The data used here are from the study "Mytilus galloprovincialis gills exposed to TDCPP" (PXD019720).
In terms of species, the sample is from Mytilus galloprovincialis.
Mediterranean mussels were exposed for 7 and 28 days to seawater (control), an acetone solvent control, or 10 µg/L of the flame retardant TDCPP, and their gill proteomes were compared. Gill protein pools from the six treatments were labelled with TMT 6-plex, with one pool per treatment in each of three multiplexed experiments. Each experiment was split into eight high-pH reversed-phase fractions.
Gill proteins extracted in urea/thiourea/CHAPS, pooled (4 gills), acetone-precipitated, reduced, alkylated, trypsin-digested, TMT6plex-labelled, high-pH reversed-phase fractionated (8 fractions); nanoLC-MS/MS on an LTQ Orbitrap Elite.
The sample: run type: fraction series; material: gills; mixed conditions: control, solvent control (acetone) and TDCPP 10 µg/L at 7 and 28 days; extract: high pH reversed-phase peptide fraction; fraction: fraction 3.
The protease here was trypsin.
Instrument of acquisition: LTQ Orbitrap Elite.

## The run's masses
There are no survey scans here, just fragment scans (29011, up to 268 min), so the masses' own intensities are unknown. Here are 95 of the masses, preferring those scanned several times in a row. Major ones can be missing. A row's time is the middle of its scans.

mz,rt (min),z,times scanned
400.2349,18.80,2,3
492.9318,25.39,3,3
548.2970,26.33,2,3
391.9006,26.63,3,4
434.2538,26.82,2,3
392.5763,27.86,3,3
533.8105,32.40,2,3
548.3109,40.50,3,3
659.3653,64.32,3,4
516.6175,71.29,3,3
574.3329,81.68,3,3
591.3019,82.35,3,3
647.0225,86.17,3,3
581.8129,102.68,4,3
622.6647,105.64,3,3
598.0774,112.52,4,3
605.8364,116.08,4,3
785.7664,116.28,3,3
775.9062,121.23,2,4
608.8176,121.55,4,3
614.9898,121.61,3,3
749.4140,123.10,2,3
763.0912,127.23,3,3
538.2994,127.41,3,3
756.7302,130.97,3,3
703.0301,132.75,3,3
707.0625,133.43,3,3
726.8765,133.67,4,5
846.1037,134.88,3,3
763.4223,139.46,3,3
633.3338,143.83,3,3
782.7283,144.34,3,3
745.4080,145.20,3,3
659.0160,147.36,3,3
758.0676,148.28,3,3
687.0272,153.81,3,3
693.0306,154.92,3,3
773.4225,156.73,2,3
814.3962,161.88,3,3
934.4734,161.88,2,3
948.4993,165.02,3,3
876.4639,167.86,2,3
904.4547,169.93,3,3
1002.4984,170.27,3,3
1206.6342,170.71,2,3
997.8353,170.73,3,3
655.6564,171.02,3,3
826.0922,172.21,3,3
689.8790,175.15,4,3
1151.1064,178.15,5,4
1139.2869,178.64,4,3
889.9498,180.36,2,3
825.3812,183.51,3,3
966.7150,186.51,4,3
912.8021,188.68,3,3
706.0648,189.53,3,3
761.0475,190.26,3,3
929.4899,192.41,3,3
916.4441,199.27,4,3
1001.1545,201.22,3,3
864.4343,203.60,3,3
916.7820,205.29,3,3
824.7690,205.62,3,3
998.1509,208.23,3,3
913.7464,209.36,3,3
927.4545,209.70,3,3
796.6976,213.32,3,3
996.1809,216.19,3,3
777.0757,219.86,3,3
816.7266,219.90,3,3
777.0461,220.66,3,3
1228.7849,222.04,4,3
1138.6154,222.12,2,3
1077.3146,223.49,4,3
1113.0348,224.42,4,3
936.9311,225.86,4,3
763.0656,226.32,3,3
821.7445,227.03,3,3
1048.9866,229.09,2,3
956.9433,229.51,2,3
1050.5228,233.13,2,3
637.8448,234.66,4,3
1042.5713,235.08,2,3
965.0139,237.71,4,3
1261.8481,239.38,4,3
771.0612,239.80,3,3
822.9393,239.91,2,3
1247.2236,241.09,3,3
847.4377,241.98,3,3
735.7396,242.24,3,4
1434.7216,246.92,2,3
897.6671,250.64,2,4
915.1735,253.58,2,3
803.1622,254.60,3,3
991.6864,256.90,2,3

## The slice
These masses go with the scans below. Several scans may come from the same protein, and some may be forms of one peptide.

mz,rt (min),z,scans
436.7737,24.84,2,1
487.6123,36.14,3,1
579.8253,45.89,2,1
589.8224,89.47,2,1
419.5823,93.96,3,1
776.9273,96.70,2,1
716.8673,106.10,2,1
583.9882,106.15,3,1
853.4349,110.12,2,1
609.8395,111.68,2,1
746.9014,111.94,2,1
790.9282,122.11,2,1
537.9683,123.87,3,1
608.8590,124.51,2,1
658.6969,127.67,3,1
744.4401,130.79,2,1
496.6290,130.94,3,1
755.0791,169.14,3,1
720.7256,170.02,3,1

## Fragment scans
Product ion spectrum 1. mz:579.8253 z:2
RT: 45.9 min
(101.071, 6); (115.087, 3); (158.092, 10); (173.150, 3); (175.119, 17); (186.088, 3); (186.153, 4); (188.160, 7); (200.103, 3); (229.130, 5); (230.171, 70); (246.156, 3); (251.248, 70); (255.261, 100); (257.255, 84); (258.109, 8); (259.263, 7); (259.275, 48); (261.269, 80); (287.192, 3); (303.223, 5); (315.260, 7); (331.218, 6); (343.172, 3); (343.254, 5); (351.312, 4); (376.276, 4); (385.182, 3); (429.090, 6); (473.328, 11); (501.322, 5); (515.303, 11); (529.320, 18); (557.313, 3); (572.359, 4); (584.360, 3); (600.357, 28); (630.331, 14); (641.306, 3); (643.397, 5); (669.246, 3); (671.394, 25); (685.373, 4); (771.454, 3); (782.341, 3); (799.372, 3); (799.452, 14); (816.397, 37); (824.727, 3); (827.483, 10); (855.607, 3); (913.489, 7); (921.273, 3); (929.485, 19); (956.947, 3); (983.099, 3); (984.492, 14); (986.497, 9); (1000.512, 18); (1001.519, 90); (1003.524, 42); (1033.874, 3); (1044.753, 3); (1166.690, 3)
Plausible peptides: {"(tmt)-IGEAAQNAR": "99%"}
Source protein: Uncharacterized protein (MGAL_10B053530, A0A8B6F1E0)
Fragment ions: cleaved tag 230.171 | y8 816.397 | b4 600.357 | b5 671.394 | b3 529.320 | y1 175.119 | b6 799.452 | y6 630.331 | y1-NH3 158.092 | b7 913.489 | a1 315.260 | imm Q 101.071 | a5 643.397 | y2-NH3 229.130 | a3 501.322 | b1 343.254 | a4 572.359 | y2 246.156 | y3-NH3 343.172 | a6 771.454 | y8-NH3 799.372

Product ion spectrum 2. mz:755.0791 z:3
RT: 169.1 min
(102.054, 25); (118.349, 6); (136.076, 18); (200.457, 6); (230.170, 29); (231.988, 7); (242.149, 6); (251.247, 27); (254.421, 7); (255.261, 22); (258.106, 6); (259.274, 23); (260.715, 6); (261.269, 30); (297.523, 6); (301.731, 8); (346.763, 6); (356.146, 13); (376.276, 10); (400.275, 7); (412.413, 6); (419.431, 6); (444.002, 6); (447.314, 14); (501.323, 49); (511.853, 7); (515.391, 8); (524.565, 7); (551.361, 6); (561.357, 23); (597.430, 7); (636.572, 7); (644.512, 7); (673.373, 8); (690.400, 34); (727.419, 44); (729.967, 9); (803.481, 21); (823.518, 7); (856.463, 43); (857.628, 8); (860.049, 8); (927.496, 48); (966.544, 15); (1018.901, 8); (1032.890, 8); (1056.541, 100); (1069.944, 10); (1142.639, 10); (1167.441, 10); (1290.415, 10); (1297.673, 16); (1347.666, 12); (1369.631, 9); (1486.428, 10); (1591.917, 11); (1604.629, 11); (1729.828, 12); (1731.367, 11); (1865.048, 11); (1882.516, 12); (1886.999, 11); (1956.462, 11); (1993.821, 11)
Plausible peptides: {"(tmt)-GLTPEEAELQYLENAK(tmt)": "99%"}
Source protein: Erythrocyte membrane protein band 4.1 (MGAL_10B088101, A0A8B6FT17)
Fragment ions: b8 1056.541 | b3 501.323 | b7 927.496 | b5 727.419 | b6 856.463 | y4 690.400 | cleaved tag 230.170 | imm E 102.054 | y3 561.357 | y5 803.481 | imm Y 136.076 | b10 1297.673 | y6 966.544 | y2 447.314 | PEE internal 356.146 | y1 376.276 | y4-NH3 673.373 | b2 400.275 | LQ internal 242.149

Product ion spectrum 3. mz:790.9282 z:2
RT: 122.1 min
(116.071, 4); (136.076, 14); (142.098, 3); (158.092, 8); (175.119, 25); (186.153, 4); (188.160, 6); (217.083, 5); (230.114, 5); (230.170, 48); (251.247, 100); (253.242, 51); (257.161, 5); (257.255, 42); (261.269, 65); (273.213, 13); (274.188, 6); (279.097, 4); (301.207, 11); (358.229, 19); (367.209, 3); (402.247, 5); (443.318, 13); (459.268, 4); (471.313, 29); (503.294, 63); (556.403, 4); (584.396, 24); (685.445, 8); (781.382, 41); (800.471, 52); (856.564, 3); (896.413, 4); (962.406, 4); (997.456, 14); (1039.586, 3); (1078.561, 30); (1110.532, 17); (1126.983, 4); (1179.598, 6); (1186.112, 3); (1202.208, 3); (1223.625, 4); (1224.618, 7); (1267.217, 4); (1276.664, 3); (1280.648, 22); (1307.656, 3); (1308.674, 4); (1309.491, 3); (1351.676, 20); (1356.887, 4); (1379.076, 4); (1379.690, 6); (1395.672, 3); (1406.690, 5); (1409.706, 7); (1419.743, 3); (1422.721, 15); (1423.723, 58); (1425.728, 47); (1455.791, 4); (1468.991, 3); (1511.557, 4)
Plausible peptides: {"(tmt)-AGLLTDYDTQVR": "99%"}
Source protein: Mitochondria-eating protein (MGAL_10B062351, A0A8B6E895)
Fragment ions: y4 503.294 | b6 800.471 | cleaved tag 230.170 | y6 781.382 | b8 1078.561 | b3 471.313 | y1 175.119 | b4 584.396 | y11 1280.648 | b2 358.229 | y9 1110.532 | imm Y 136.076 | y8 997.456 | a1 273.213 | a3 443.318 | b1 301.207 | b5 685.445 | y1-NH3 158.092 | b9 1179.598 | y2 274.188 | TD internal 217.083 | TQ internal 230.114 | y2-NH3 257.161 | y3 402.247 | DY internal 279.097 | a4 556.403 | y7 896.413 | y10 1223.625 | b10 1307.656

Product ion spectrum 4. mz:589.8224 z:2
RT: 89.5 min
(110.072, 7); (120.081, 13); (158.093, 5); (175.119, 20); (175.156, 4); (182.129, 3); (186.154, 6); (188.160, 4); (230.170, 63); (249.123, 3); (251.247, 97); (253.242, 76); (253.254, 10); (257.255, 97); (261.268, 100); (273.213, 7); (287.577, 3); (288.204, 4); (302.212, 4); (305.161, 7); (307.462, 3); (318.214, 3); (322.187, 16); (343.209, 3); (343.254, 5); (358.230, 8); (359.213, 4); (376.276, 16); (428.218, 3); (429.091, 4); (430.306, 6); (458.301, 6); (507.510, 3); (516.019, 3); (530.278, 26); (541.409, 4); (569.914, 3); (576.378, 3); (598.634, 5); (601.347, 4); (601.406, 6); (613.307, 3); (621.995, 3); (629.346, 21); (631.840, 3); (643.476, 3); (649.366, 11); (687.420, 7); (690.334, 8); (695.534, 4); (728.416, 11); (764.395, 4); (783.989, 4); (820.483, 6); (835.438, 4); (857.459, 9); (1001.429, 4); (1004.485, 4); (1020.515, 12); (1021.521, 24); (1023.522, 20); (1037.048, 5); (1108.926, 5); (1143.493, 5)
Plausible peptides: {"(tmt)-NADVVEFR": "99%"}
Source protein: Uncharacterized protein (MGAL_10B005571, A0A8B6DK78)
Fragment ions: cleaved tag 230.170 | b3 530.278 | b4 629.346 | y1 175.119 | y2 322.187 | imm F 120.081 | b5 728.416 | y5 649.366 | b6 857.459 | y2-NH3 305.161 | y1-NH3 158.093 | a4 601.347 | y7 835.438 | y6 764.395

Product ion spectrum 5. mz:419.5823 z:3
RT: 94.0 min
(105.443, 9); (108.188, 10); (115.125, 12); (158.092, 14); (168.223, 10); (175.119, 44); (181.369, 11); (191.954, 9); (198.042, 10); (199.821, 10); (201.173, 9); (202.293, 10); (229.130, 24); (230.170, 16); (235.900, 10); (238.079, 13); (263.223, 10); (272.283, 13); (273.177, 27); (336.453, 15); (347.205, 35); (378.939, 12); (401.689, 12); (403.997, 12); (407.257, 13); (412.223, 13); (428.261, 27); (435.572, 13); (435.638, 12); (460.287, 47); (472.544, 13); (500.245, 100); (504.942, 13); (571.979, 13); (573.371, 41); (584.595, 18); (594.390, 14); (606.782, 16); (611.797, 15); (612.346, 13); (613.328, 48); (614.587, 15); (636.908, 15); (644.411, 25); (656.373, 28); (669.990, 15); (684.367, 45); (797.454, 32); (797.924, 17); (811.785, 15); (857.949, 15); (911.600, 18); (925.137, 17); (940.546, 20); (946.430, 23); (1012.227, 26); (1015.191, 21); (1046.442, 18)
Plausible peptides: {"LRDDIALLTAR": "99%"}
Source protein: Mitochondria-eating protein (MGAL_10B062351, A0A8B6E895)
Fragment ions: b4 500.245 | b5 613.328 | y4 460.287 | b6 684.367 | y1 175.119 | y5 573.371 | y3 347.205 | b7 797.454 | a6 656.373 | y6 644.411 | y2-NH3 229.130 | y1-NH3 158.092

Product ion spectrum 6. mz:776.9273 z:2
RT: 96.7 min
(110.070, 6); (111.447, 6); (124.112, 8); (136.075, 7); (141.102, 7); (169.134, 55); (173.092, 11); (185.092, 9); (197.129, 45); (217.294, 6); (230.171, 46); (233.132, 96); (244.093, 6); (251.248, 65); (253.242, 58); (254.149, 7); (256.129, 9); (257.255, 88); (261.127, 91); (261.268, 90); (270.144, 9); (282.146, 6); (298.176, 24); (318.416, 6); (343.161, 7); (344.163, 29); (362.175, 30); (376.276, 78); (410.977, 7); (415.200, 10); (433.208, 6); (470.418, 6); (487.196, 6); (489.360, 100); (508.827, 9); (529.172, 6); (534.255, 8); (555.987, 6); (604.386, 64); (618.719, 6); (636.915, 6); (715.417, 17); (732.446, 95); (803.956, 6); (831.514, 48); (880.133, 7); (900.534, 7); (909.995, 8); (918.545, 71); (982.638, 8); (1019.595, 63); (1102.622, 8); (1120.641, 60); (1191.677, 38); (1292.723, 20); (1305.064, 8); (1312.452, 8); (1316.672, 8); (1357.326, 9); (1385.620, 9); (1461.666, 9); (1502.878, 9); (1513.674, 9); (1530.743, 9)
Plausible peptides: {"M(ox)LTATTSVQDLK(tmt)": "99%"}
Source protein: Uncharacterized protein (MGAL_10B005571, A0A8B6DK78)
Fragment ions: y2 489.360 | a2 233.132 | y4 732.446 | b2 261.127 | y1 376.276 | y6 918.545 | y3 604.386 | y7 1019.595 | y8 1120.641 | y5 831.514 | cleaved tag 230.171 | b2-CH4SO 197.129 | y9 1191.677 | b3 362.175 | b3-H2O 344.163 | b3-CH4SO 298.176 | y10 1292.723 | y4-NH3 715.417 | TA internal 173.092 | b4-H2O 415.200 | y8-H2O 1102.622 | b5 534.255 | y6-H2O 900.534 | VQD internal 343.161 | QD internal 244.093 | b4 433.208

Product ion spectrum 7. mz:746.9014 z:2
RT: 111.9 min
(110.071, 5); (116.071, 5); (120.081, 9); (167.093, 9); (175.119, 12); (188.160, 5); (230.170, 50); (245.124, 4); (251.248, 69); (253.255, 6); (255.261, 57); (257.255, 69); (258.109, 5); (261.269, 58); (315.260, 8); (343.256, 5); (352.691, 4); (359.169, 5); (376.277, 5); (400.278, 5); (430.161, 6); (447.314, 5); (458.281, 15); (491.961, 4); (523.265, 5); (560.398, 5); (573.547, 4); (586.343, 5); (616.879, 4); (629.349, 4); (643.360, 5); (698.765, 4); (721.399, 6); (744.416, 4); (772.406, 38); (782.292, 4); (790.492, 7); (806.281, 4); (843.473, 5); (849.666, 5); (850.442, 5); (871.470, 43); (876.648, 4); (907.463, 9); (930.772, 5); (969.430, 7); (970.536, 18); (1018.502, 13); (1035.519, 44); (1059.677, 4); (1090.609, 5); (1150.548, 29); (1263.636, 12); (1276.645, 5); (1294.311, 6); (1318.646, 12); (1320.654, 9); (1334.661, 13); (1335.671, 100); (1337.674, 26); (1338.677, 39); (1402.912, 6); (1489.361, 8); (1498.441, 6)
Plausible peptides: {"(tmt)-IDQGQ(deam)VVFNSR": "99%"}
Source protein: Galectin 1 (A0A0C5Q4E5)
Fragment ions: cleaved tag 230.170 | y9 1035.519 | b6 871.470 | b5 772.406 | y10 1150.548 | b7 970.536 | b2 458.281 | y9-NH3 1018.502 | y1 175.119 | y8 907.463 | imm F 120.081 | a1 315.260 | y6 721.399 | b3 586.343 | b4 643.360 | y3-NH3 359.169 | y4 523.265 | y7 850.442 | b1 343.256 | a6 843.473 | y2-NH3 245.124 | y6-NH3++ 352.691

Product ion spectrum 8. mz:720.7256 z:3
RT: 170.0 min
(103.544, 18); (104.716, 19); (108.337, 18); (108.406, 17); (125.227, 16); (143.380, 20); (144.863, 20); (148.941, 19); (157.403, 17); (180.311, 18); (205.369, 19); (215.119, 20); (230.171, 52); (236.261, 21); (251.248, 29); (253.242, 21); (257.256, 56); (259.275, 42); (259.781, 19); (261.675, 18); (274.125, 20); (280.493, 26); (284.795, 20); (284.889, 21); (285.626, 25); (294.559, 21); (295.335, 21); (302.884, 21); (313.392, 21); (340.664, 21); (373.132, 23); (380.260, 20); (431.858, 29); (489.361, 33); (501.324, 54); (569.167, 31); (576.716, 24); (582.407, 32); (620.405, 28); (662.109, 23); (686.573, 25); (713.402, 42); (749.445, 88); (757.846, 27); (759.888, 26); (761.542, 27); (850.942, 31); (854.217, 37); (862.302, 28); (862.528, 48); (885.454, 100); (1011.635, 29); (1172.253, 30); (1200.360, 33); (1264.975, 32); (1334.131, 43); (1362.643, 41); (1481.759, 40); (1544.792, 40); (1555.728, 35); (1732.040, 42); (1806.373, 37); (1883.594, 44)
Plausible peptides: {"(tmt)-LASPDDGVDAQLEMLK(tmt)": "90%"}
Source protein: Apoptosis inhibitor 5 (MGAL_10B004225, A0A8B6BZA9)
Fragment ions: b7 885.454 | y4 749.445 | b3 501.324 | cleaved tag 230.171 | y5 862.528 | b5 713.402 | y12-H2O 1544.792 | y2 489.361 | y3 620.405

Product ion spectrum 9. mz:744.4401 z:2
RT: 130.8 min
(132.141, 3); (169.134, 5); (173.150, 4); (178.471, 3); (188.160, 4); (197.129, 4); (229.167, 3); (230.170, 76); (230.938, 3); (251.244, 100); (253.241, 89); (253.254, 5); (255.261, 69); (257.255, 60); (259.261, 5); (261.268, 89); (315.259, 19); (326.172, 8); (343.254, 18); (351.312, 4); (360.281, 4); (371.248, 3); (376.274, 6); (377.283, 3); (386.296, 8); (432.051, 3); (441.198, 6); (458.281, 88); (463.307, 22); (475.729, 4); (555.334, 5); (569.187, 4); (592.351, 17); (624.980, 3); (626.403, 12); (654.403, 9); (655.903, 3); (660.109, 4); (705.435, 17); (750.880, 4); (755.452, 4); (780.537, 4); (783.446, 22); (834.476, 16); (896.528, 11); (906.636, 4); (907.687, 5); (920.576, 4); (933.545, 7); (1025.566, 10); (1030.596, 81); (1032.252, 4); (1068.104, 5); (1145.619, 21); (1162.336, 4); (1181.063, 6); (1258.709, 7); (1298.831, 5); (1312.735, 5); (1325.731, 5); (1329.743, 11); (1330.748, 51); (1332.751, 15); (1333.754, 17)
Plausible peptides: {"(tmt)-LDPVELESK(tmt)": "99%"}
Source protein: Kynurenine---oxoglutarate transaminase / cysteine-S-conjugate beta-lyase / glutamine (MGAL_10B066677, A0A8B6CIR3)
Fragment ions: b2 458.281 | y7 1030.596 | cleaved tag 230.170 | b5 783.446 | y2 463.307 | y8 1145.619 | a1 315.259 | b1 343.254 | y3 592.351 | y4 705.435 | y5 834.476 | a4 626.403 | b6 896.528 | b7 1025.566 | b4 654.403 | PVE internal 326.172 | y6 933.545 | DPVE internal 441.198 | y1 376.274 | b3 555.334 | a5 755.452

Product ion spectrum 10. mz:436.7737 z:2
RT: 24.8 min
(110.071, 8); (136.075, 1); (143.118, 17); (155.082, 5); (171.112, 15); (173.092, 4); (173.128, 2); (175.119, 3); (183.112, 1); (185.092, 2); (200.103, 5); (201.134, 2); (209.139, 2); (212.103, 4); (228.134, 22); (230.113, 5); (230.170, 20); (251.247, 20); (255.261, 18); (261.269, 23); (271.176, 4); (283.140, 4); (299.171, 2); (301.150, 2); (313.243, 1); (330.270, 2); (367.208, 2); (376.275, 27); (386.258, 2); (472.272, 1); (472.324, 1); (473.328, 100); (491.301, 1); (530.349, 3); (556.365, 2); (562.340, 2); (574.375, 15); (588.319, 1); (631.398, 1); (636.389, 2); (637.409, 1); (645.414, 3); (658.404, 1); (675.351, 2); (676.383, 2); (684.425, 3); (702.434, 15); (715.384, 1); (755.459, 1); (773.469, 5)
Plausible peptides: {"VAGATPK(tmt)": "99%"}
Source protein: Kynurenine---oxoglutarate transaminase / cysteine-S-conjugate beta-lyase / glutamine (MGAL_10B066677, A0A8B6CIR3)
Fragment ions: y2 473.328 | y1 376.275 | b3 228.134 | cleaved tag 230.170 | a2 143.118 | y3 574.375 | b2 171.112 | y5 702.434 | y6 773.469 | AGA internal 200.103 | AT-H2O internal 155.082 | GAT internal 230.113 | GAT-H2O internal 212.103 | a4 271.176 | AT internal 173.092 | y4 645.414 | y5-H2O 684.425 | b4 299.171 | y3-H2O 556.365 | AGAT internal 301.150 | y6-H2O 755.459

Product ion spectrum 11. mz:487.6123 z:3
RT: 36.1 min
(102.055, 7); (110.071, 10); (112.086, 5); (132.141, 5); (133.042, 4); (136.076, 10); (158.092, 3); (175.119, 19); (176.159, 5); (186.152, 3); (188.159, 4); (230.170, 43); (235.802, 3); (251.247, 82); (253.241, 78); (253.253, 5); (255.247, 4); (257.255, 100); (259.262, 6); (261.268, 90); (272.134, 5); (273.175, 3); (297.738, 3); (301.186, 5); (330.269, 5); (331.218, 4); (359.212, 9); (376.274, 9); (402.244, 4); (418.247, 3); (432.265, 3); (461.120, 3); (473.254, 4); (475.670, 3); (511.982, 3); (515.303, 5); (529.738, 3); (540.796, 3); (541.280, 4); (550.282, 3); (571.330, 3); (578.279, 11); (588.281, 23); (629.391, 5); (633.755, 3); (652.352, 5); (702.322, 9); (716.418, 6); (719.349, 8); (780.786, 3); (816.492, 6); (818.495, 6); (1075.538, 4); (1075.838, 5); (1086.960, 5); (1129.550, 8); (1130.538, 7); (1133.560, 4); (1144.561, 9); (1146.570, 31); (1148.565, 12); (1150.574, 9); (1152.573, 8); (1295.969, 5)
Plausible peptides: {"(tmt)-ENDNK(tmt)LNR": "80%", "another sequence or form": "20%"}
Source protein: Erythrocyte membrane protein band 4.1 (MGAL_10B088101, A0A8B6FT17), if the peptide is right
Fragment ions: cleaved tag 230.170 | b3 588.281 | y1 175.119 | b1 359.212 | b4 702.322 | imm E 102.055 | imm R-NH3 112.086 | y2-NH3 272.134 | a1 331.218 | y3 402.244 | b2 473.254 | y1-NH3 158.092

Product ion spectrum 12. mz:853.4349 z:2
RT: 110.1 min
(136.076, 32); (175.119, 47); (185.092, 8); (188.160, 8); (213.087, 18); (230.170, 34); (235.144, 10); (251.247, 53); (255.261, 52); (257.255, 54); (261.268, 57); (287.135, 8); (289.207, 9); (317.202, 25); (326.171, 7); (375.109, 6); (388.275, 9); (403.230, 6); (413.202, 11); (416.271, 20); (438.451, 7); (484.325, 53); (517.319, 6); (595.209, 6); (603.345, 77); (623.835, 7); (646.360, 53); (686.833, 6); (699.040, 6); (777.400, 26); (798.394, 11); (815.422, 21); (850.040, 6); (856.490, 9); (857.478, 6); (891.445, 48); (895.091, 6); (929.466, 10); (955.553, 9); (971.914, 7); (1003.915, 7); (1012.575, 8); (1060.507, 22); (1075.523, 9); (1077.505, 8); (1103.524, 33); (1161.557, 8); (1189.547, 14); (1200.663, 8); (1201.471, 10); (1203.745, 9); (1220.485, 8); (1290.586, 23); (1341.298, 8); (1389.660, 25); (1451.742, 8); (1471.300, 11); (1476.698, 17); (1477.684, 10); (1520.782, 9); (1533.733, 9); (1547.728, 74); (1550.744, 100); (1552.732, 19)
Plausible peptides: {"(tmt)-SVTEMNPDLSVER": "99%"}
Source protein: Erythrocyte membrane protein band 4.1 (MGAL_10B088101, A0A8B6FT17)
Fragment ions: y5 603.345 | b4 646.360 | b6 891.445 | y1 175.119 | cleaved tag 230.170 | b8 1103.524 | b5 777.400 | b1 317.202 | y12 1389.660 | y11 1290.586 | y9 1060.507 | y7 815.422 | b2 416.271 | y10 1189.547 | PDLS internal 413.202 | y7-NH3 798.394 | y8 929.466 | a8 1075.523 | a2 388.275 | a1 289.207 | y2-NH3 287.135 | PDL internal 326.171 | b3 517.319 | y3 403.230

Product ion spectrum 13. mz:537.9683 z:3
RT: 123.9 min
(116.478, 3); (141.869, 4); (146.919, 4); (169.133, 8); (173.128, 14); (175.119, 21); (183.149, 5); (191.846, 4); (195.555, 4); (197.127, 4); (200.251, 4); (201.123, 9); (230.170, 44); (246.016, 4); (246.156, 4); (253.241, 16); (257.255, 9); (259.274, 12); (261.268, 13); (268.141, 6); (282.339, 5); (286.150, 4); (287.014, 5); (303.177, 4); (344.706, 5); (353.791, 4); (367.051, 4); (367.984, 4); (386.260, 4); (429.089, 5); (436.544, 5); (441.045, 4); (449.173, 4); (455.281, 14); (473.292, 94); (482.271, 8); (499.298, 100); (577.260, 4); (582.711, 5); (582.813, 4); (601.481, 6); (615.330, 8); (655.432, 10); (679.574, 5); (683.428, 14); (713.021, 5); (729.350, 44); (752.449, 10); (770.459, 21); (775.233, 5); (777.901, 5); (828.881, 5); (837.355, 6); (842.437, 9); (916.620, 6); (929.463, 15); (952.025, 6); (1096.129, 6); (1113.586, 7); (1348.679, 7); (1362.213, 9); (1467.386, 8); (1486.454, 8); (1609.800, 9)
Plausible peptides: {"(tmt)-VGSPLSIDDPVQR": "99%"}
Source protein: Mitochondria-eating protein (MGAL_10B062351, A0A8B6E895)
Fragment ions: y4 499.298 | b3 473.292 | y6 729.350 | cleaved tag 230.170 | y1 175.119 | b6 770.459 | y8 929.463 | LS-CO internal 173.128 | b3-H2O 455.281 | b5 683.428 | a5 655.432 | b6-H2O 752.449 | y7 842.437 | LS internal 201.123 | PV-CO internal 169.133 | y4-NH3 482.271 | b2 386.260 | y2-NH3 286.150 | y2 303.177 | PV internal 197.127

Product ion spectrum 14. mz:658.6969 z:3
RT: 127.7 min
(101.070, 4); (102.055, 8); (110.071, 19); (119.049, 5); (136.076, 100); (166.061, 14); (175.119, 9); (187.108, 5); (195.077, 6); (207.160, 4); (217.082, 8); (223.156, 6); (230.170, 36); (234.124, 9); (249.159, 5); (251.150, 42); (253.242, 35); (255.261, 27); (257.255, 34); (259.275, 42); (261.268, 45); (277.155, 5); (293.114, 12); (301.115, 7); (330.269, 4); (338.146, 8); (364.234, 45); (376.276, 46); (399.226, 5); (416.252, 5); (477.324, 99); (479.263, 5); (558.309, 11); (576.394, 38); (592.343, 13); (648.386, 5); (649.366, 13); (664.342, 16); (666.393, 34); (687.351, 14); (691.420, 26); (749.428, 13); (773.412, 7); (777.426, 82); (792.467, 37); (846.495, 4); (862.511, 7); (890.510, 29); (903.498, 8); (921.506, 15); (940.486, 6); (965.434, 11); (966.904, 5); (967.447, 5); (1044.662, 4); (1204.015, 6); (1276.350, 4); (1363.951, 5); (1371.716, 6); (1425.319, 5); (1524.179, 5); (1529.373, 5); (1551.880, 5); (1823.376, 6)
Plausible peptides: {"IHLLDGQLYETDVTK(tmt)": "99%"}
Source protein: Erythrocyte membrane protein band 4.1 (MGAL_10B088101, A0A8B6FT17)
Fragment ions: imm Y 136.076 | b4 477.324 | b7 777.426 | y1 376.276 | b3 364.234 | b2 251.150 | y3 576.394 | y5 792.467 | cleaved tag 230.170 | b8 890.510 | y4 691.420 | imm H 110.071 | y6 921.506 | a7 749.428 | b6 649.366 | b5 592.343 | YE internal 293.114 | imm E 102.055 | y6-H2O 903.498 | TD internal 217.082 | a8 862.511 | DGQ internal 301.115 | a2 223.156 | LY-CO internal 249.159 | HLLD internal 479.263 | LY internal 277.155 | LLDG internal 399.226 | imm Q 101.070

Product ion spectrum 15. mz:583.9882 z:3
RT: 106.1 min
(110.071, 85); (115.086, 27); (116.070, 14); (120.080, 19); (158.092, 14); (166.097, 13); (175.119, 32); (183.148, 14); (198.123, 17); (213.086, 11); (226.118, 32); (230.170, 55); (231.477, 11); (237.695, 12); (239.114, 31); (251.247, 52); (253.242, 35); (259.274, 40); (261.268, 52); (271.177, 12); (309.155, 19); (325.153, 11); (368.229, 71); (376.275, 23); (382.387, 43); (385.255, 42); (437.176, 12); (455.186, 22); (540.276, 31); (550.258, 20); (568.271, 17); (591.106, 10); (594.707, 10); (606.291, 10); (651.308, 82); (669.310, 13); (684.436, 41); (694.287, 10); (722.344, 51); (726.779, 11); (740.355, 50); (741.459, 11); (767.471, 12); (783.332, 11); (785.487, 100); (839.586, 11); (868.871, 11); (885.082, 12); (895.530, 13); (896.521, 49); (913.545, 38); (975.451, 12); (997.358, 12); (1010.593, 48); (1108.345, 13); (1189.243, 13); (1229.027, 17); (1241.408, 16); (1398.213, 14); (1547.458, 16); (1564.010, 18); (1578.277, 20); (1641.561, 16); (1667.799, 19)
Plausible peptides: {"HTDTLTAPQTVSLPLR": "99%"}
Source protein: Blast:Synaptogenesis protein syg-2 (MGAL_10B094531, A0A8B6EGX5)
Fragment ions: y7 785.487 | imm H 110.071 | b6-H2O 651.308 | y3-NH3 368.229 | b7-H2O 722.344 | b7 740.355 | y8-NH3 896.521 | y9 1010.593 | y3 385.255 | y6 684.436 | y8 913.545 | y1 175.119 | PQ internal 226.118 | a5 540.276 | b2 239.114 | b4 455.186 | b5-H2O 550.258 | b5 568.271 | PQ-CO internal 198.123 | y1-NH3 158.092 | y8-H2O 895.530 | b6 669.310 | y2-NH3 271.177 | b4-H2O 437.176 | y7-H2O 767.471

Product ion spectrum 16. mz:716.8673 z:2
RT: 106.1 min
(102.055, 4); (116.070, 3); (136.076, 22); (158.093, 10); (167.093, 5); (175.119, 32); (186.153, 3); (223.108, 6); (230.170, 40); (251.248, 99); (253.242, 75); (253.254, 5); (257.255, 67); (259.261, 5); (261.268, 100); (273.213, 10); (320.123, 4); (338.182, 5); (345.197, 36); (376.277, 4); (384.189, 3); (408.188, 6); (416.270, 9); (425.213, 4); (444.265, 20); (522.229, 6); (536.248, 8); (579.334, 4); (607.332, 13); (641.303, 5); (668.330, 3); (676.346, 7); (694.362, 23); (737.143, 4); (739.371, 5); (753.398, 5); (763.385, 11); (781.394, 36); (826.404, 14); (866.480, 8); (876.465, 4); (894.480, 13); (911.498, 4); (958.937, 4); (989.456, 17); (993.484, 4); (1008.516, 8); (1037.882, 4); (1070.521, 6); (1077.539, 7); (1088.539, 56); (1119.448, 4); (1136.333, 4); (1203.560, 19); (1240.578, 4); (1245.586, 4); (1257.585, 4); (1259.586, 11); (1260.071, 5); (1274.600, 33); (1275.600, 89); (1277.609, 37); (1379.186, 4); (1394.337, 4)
Plausible peptides: {"(tmt)-DVYSSLNSYR": "99%"}
Source protein: Mitochondria-eating protein (MGAL_10B062351, A0A8B6E895)
Fragment ions: y9 1088.539 | cleaved tag 230.170 | b1 345.197 | b5 781.394 | y1 175.119 | b4 694.362 | imm Y 136.076 | b2 444.265 | y8 989.456 | y7 826.404 | b3 607.332 | b6 894.480 | b5-H2O 763.385 | y1-NH3 158.093 | a2 416.270 | a6 866.480 | b7 1008.516 | b8-H2O 1077.539 | b4-H2O 676.346 | y4-NH3 522.229 | y9-H2O 1070.521 | y3-NH3 408.188 | a5 753.398 | y2 338.182 | y6 739.371 | a3 579.334 | b6-H2O 876.465 | y3 425.213

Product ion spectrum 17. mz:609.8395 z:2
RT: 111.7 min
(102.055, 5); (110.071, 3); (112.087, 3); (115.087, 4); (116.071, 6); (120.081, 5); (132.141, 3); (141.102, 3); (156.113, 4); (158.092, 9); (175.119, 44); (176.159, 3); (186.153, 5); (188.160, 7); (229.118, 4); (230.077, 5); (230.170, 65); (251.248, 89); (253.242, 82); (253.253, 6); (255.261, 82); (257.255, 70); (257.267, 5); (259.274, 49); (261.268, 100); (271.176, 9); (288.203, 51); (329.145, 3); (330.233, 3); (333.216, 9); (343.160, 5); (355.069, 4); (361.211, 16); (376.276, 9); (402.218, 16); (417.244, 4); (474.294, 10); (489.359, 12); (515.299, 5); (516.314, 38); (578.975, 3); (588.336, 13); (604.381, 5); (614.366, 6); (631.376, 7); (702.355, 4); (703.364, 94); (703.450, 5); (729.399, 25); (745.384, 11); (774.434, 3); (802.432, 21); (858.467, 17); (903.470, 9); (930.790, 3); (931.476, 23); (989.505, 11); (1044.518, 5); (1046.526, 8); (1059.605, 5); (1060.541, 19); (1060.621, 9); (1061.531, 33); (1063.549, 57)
Plausible peptides: {"(tmt)-MLNDVEIR": "99%"}
Source protein: Mitochondria-eating protein (MGAL_10B062351, A0A8B6E895)
Fragment ions: b4 703.364 | cleaved tag 230.170 | y2 288.203 | y1 175.119 | y4 516.314 | b6 931.476 | b5 802.432 | y7 858.467 | b1 361.211 | b3 588.336 | y6 745.384 | b2 474.294 | a1 333.216 | y1-NH3 158.092 | y2-NH3 271.176 | imm E 102.055 | LND internal 343.160 | y3 417.244 | a5 774.434 | imm R-NH3 112.087 | NDV internal 329.145

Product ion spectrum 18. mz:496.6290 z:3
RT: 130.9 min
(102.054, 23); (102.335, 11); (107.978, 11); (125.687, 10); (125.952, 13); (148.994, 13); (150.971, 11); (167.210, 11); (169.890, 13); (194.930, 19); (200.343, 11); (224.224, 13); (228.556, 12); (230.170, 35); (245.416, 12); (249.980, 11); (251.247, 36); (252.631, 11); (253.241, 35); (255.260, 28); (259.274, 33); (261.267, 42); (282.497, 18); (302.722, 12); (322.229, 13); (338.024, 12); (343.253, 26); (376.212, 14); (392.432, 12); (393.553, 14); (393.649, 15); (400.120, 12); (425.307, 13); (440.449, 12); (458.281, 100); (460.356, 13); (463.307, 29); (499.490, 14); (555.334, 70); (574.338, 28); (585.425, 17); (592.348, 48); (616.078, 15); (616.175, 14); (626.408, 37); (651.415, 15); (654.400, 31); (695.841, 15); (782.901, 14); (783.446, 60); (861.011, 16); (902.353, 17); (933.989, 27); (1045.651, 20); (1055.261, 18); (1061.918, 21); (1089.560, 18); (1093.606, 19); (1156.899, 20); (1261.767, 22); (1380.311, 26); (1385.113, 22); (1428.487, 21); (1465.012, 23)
Same neutral mass as scan 9, in a different charge state and at about the same time. Shared peaks include scan 9's b1, b2, b3, b4, b5, y2 and y3.
Plausible peptides: {"(tmt)-LDPVELESK(tmt)": "99%"}
Source protein: Kynurenine---oxoglutarate transaminase / cysteine-S-conjugate beta-lyase / glutamine (MGAL_10B066677, A0A8B6CIR3)
Fragment ions: b2 458.281 | b3 555.334 | b5 783.446 | y3 592.348 | a4 626.408 | cleaved tag 230.170 | b4 654.400 | y2 463.307 | y3-H2O 574.338 | b1 343.253 | imm E 102.054

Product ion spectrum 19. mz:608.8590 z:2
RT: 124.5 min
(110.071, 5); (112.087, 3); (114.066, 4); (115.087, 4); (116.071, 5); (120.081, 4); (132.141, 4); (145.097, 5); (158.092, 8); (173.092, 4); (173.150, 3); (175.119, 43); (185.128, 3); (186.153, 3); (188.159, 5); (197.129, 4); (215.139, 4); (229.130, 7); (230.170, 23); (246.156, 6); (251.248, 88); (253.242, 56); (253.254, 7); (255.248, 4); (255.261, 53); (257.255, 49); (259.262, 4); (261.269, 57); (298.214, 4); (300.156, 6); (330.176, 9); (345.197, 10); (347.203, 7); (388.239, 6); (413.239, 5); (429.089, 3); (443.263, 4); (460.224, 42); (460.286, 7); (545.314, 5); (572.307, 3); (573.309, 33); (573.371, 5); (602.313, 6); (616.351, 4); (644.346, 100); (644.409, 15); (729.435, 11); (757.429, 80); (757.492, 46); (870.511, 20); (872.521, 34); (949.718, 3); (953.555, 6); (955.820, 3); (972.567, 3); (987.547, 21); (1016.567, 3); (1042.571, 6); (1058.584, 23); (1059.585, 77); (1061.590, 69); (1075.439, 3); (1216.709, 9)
Against scan 5, the neutral mass is about 40.02 Da lighter. Shared peaks include scan 5's y1, y3, y4, y5 and y6. Moved by the same mass: that scan's b4 to 460.224 (b2 here), b5 to 573.309 (b3 here), b6 to 644.346 (b4 here), b7 to 757.429 (b5 here).
Plausible peptides: {"(tmt)-DDIALLTAR": "99%"}
Source protein: Mitochondria-eating protein (MGAL_10B062351, A0A8B6E895)
Fragment ions: b4 644.346 | b5 757.429 | y7 757.492 | y1 175.119 | b2 460.224 | y8 872.521 | b3 573.309 | cleaved tag 230.170 | b6 870.511 | y6 644.409 | a5 729.435 | b1 345.197 | y3-NH3 330.176 | parent 1216.709 | y1-NH3 158.092 | y2-NH3 229.130 | y4 460.286 | y3 347.203 | y2 246.156 | DIA internal 300.156 | b7-H2O 953.555 | y5 573.371 | TA-CO internal 145.097 | a3 545.314 | DIAL internal 413.239 | TA internal 173.092 | y4-NH3 443.263 | a4 616.351 | LT-H2O internal 197.129 | LT internal 215.139 | IAL internal 298.214 | imm R-NH3 112.087 | IA internal 185.128

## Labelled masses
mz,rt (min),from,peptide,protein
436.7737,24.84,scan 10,VAGATPK(tmt),Kynurenine---oxoglutarate transaminase / cysteine-S-conjugate beta-lyase / glutamine (A0A8B6CIR3)
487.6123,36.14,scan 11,(tmt)-ENDNK(tmt)LNR (uncertain),"Erythrocyte membrane protein band 4.1 (A0A8B6FT17), if the peptide is right"
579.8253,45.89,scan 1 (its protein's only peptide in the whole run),(tmt)-IGEAAQNAR,Uncharacterized protein (A0A8B6F1E0) (rests on one peptide)
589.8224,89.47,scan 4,(tmt)-NADVVEFR,Uncharacterized protein (A0A8B6DK78)
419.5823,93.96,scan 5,LRDDIALLTAR,Mitochondria-eating protein (A0A8B6E895)
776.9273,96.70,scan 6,M(ox)LTATTSVQDLK(tmt),Uncharacterized protein (A0A8B6DK78)
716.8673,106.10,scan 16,(tmt)-DVYSSLNSYR,Mitochondria-eating protein (A0A8B6E895)
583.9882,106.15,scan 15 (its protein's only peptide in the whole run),HTDTLTAPQTVSLPLR,Blast:Synaptogenesis protein syg-2 (A0A8B6EGX5) (rests on one peptide)
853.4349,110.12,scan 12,(tmt)-SVTEMNPDLSVER,Erythrocyte membrane protein band 4.1 (A0A8B6FT17)
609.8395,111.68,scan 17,(tmt)-MLNDVEIR,Mitochondria-eating protein (A0A8B6E895)
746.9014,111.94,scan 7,(tmt)-IDQGQ(deam)VVFNSR,Galectin 1 (A0A0C5Q4E5)
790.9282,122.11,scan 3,(tmt)-AGLLTDYDTQVR,Mitochondria-eating protein (A0A8B6E895)
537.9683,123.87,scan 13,(tmt)-VGSPLSIDDPVQR,Mitochondria-eating protein (A0A8B6E895)
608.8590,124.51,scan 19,(tmt)-DDIALLTAR,Mitochondria-eating protein (A0A8B6E895)
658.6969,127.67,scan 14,IHLLDGQLYETDVTK(tmt),Erythrocyte membrane protein band 4.1 (A0A8B6FT17)
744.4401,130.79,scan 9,(tmt)-LDPVELESK(tmt),Kynurenine---oxoglutarate transaminase / cysteine-S-conjugate beta-lyase / glutamine (A0A8B6CIR3)
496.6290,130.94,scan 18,(tmt)-LDPVELESK(tmt),Kynurenine---oxoglutarate transaminase / cysteine-S-conjugate beta-lyase / glutamine (A0A8B6CIR3)
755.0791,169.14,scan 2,(tmt)-GLTPEEAELQYLENAK(tmt),Erythrocyte membrane protein band 4.1 (A0A8B6FT17)
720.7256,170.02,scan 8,(tmt)-LASPDDGVDAQLEMLK(tmt),Apoptosis inhibitor 5 (A0A8B6BZA9)

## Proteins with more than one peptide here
- Scans 2, 12 and 14: 3 peptides of Erythrocyte membrane protein band 4.1 (MGAL_10B088101, A0A8B6FT17). These scans cover residues 196-210, 362-377 and 988-1000 of its 1012 residues. Scan 11 may belong here too.
- Scans 3, 5, 13, 16, 17 and 19: 6 peptides of Mitochondria-eating protein (MGAL_10B062351, A0A8B6E895). These scans cover residues 163-170, 190-201, 203-213, 289-298 and 303-315 of its 810 residues.
- Scans 4 and 6: 2 peptides of Uncharacterized protein (MGAL_10B005571, A0A8B6DK78). These scans cover residues 184-191 and 256-267 of its 724 residues.
- Scans 9, 10 and 18: 2 peptides of Kynurenine---oxoglutarate transaminase / cysteine-S-conjugate beta-lyase / glutamine (MGAL_10B066677, A0A8B6CIR3). These scans cover residues 212-218 and 238-246 of its 496 residues.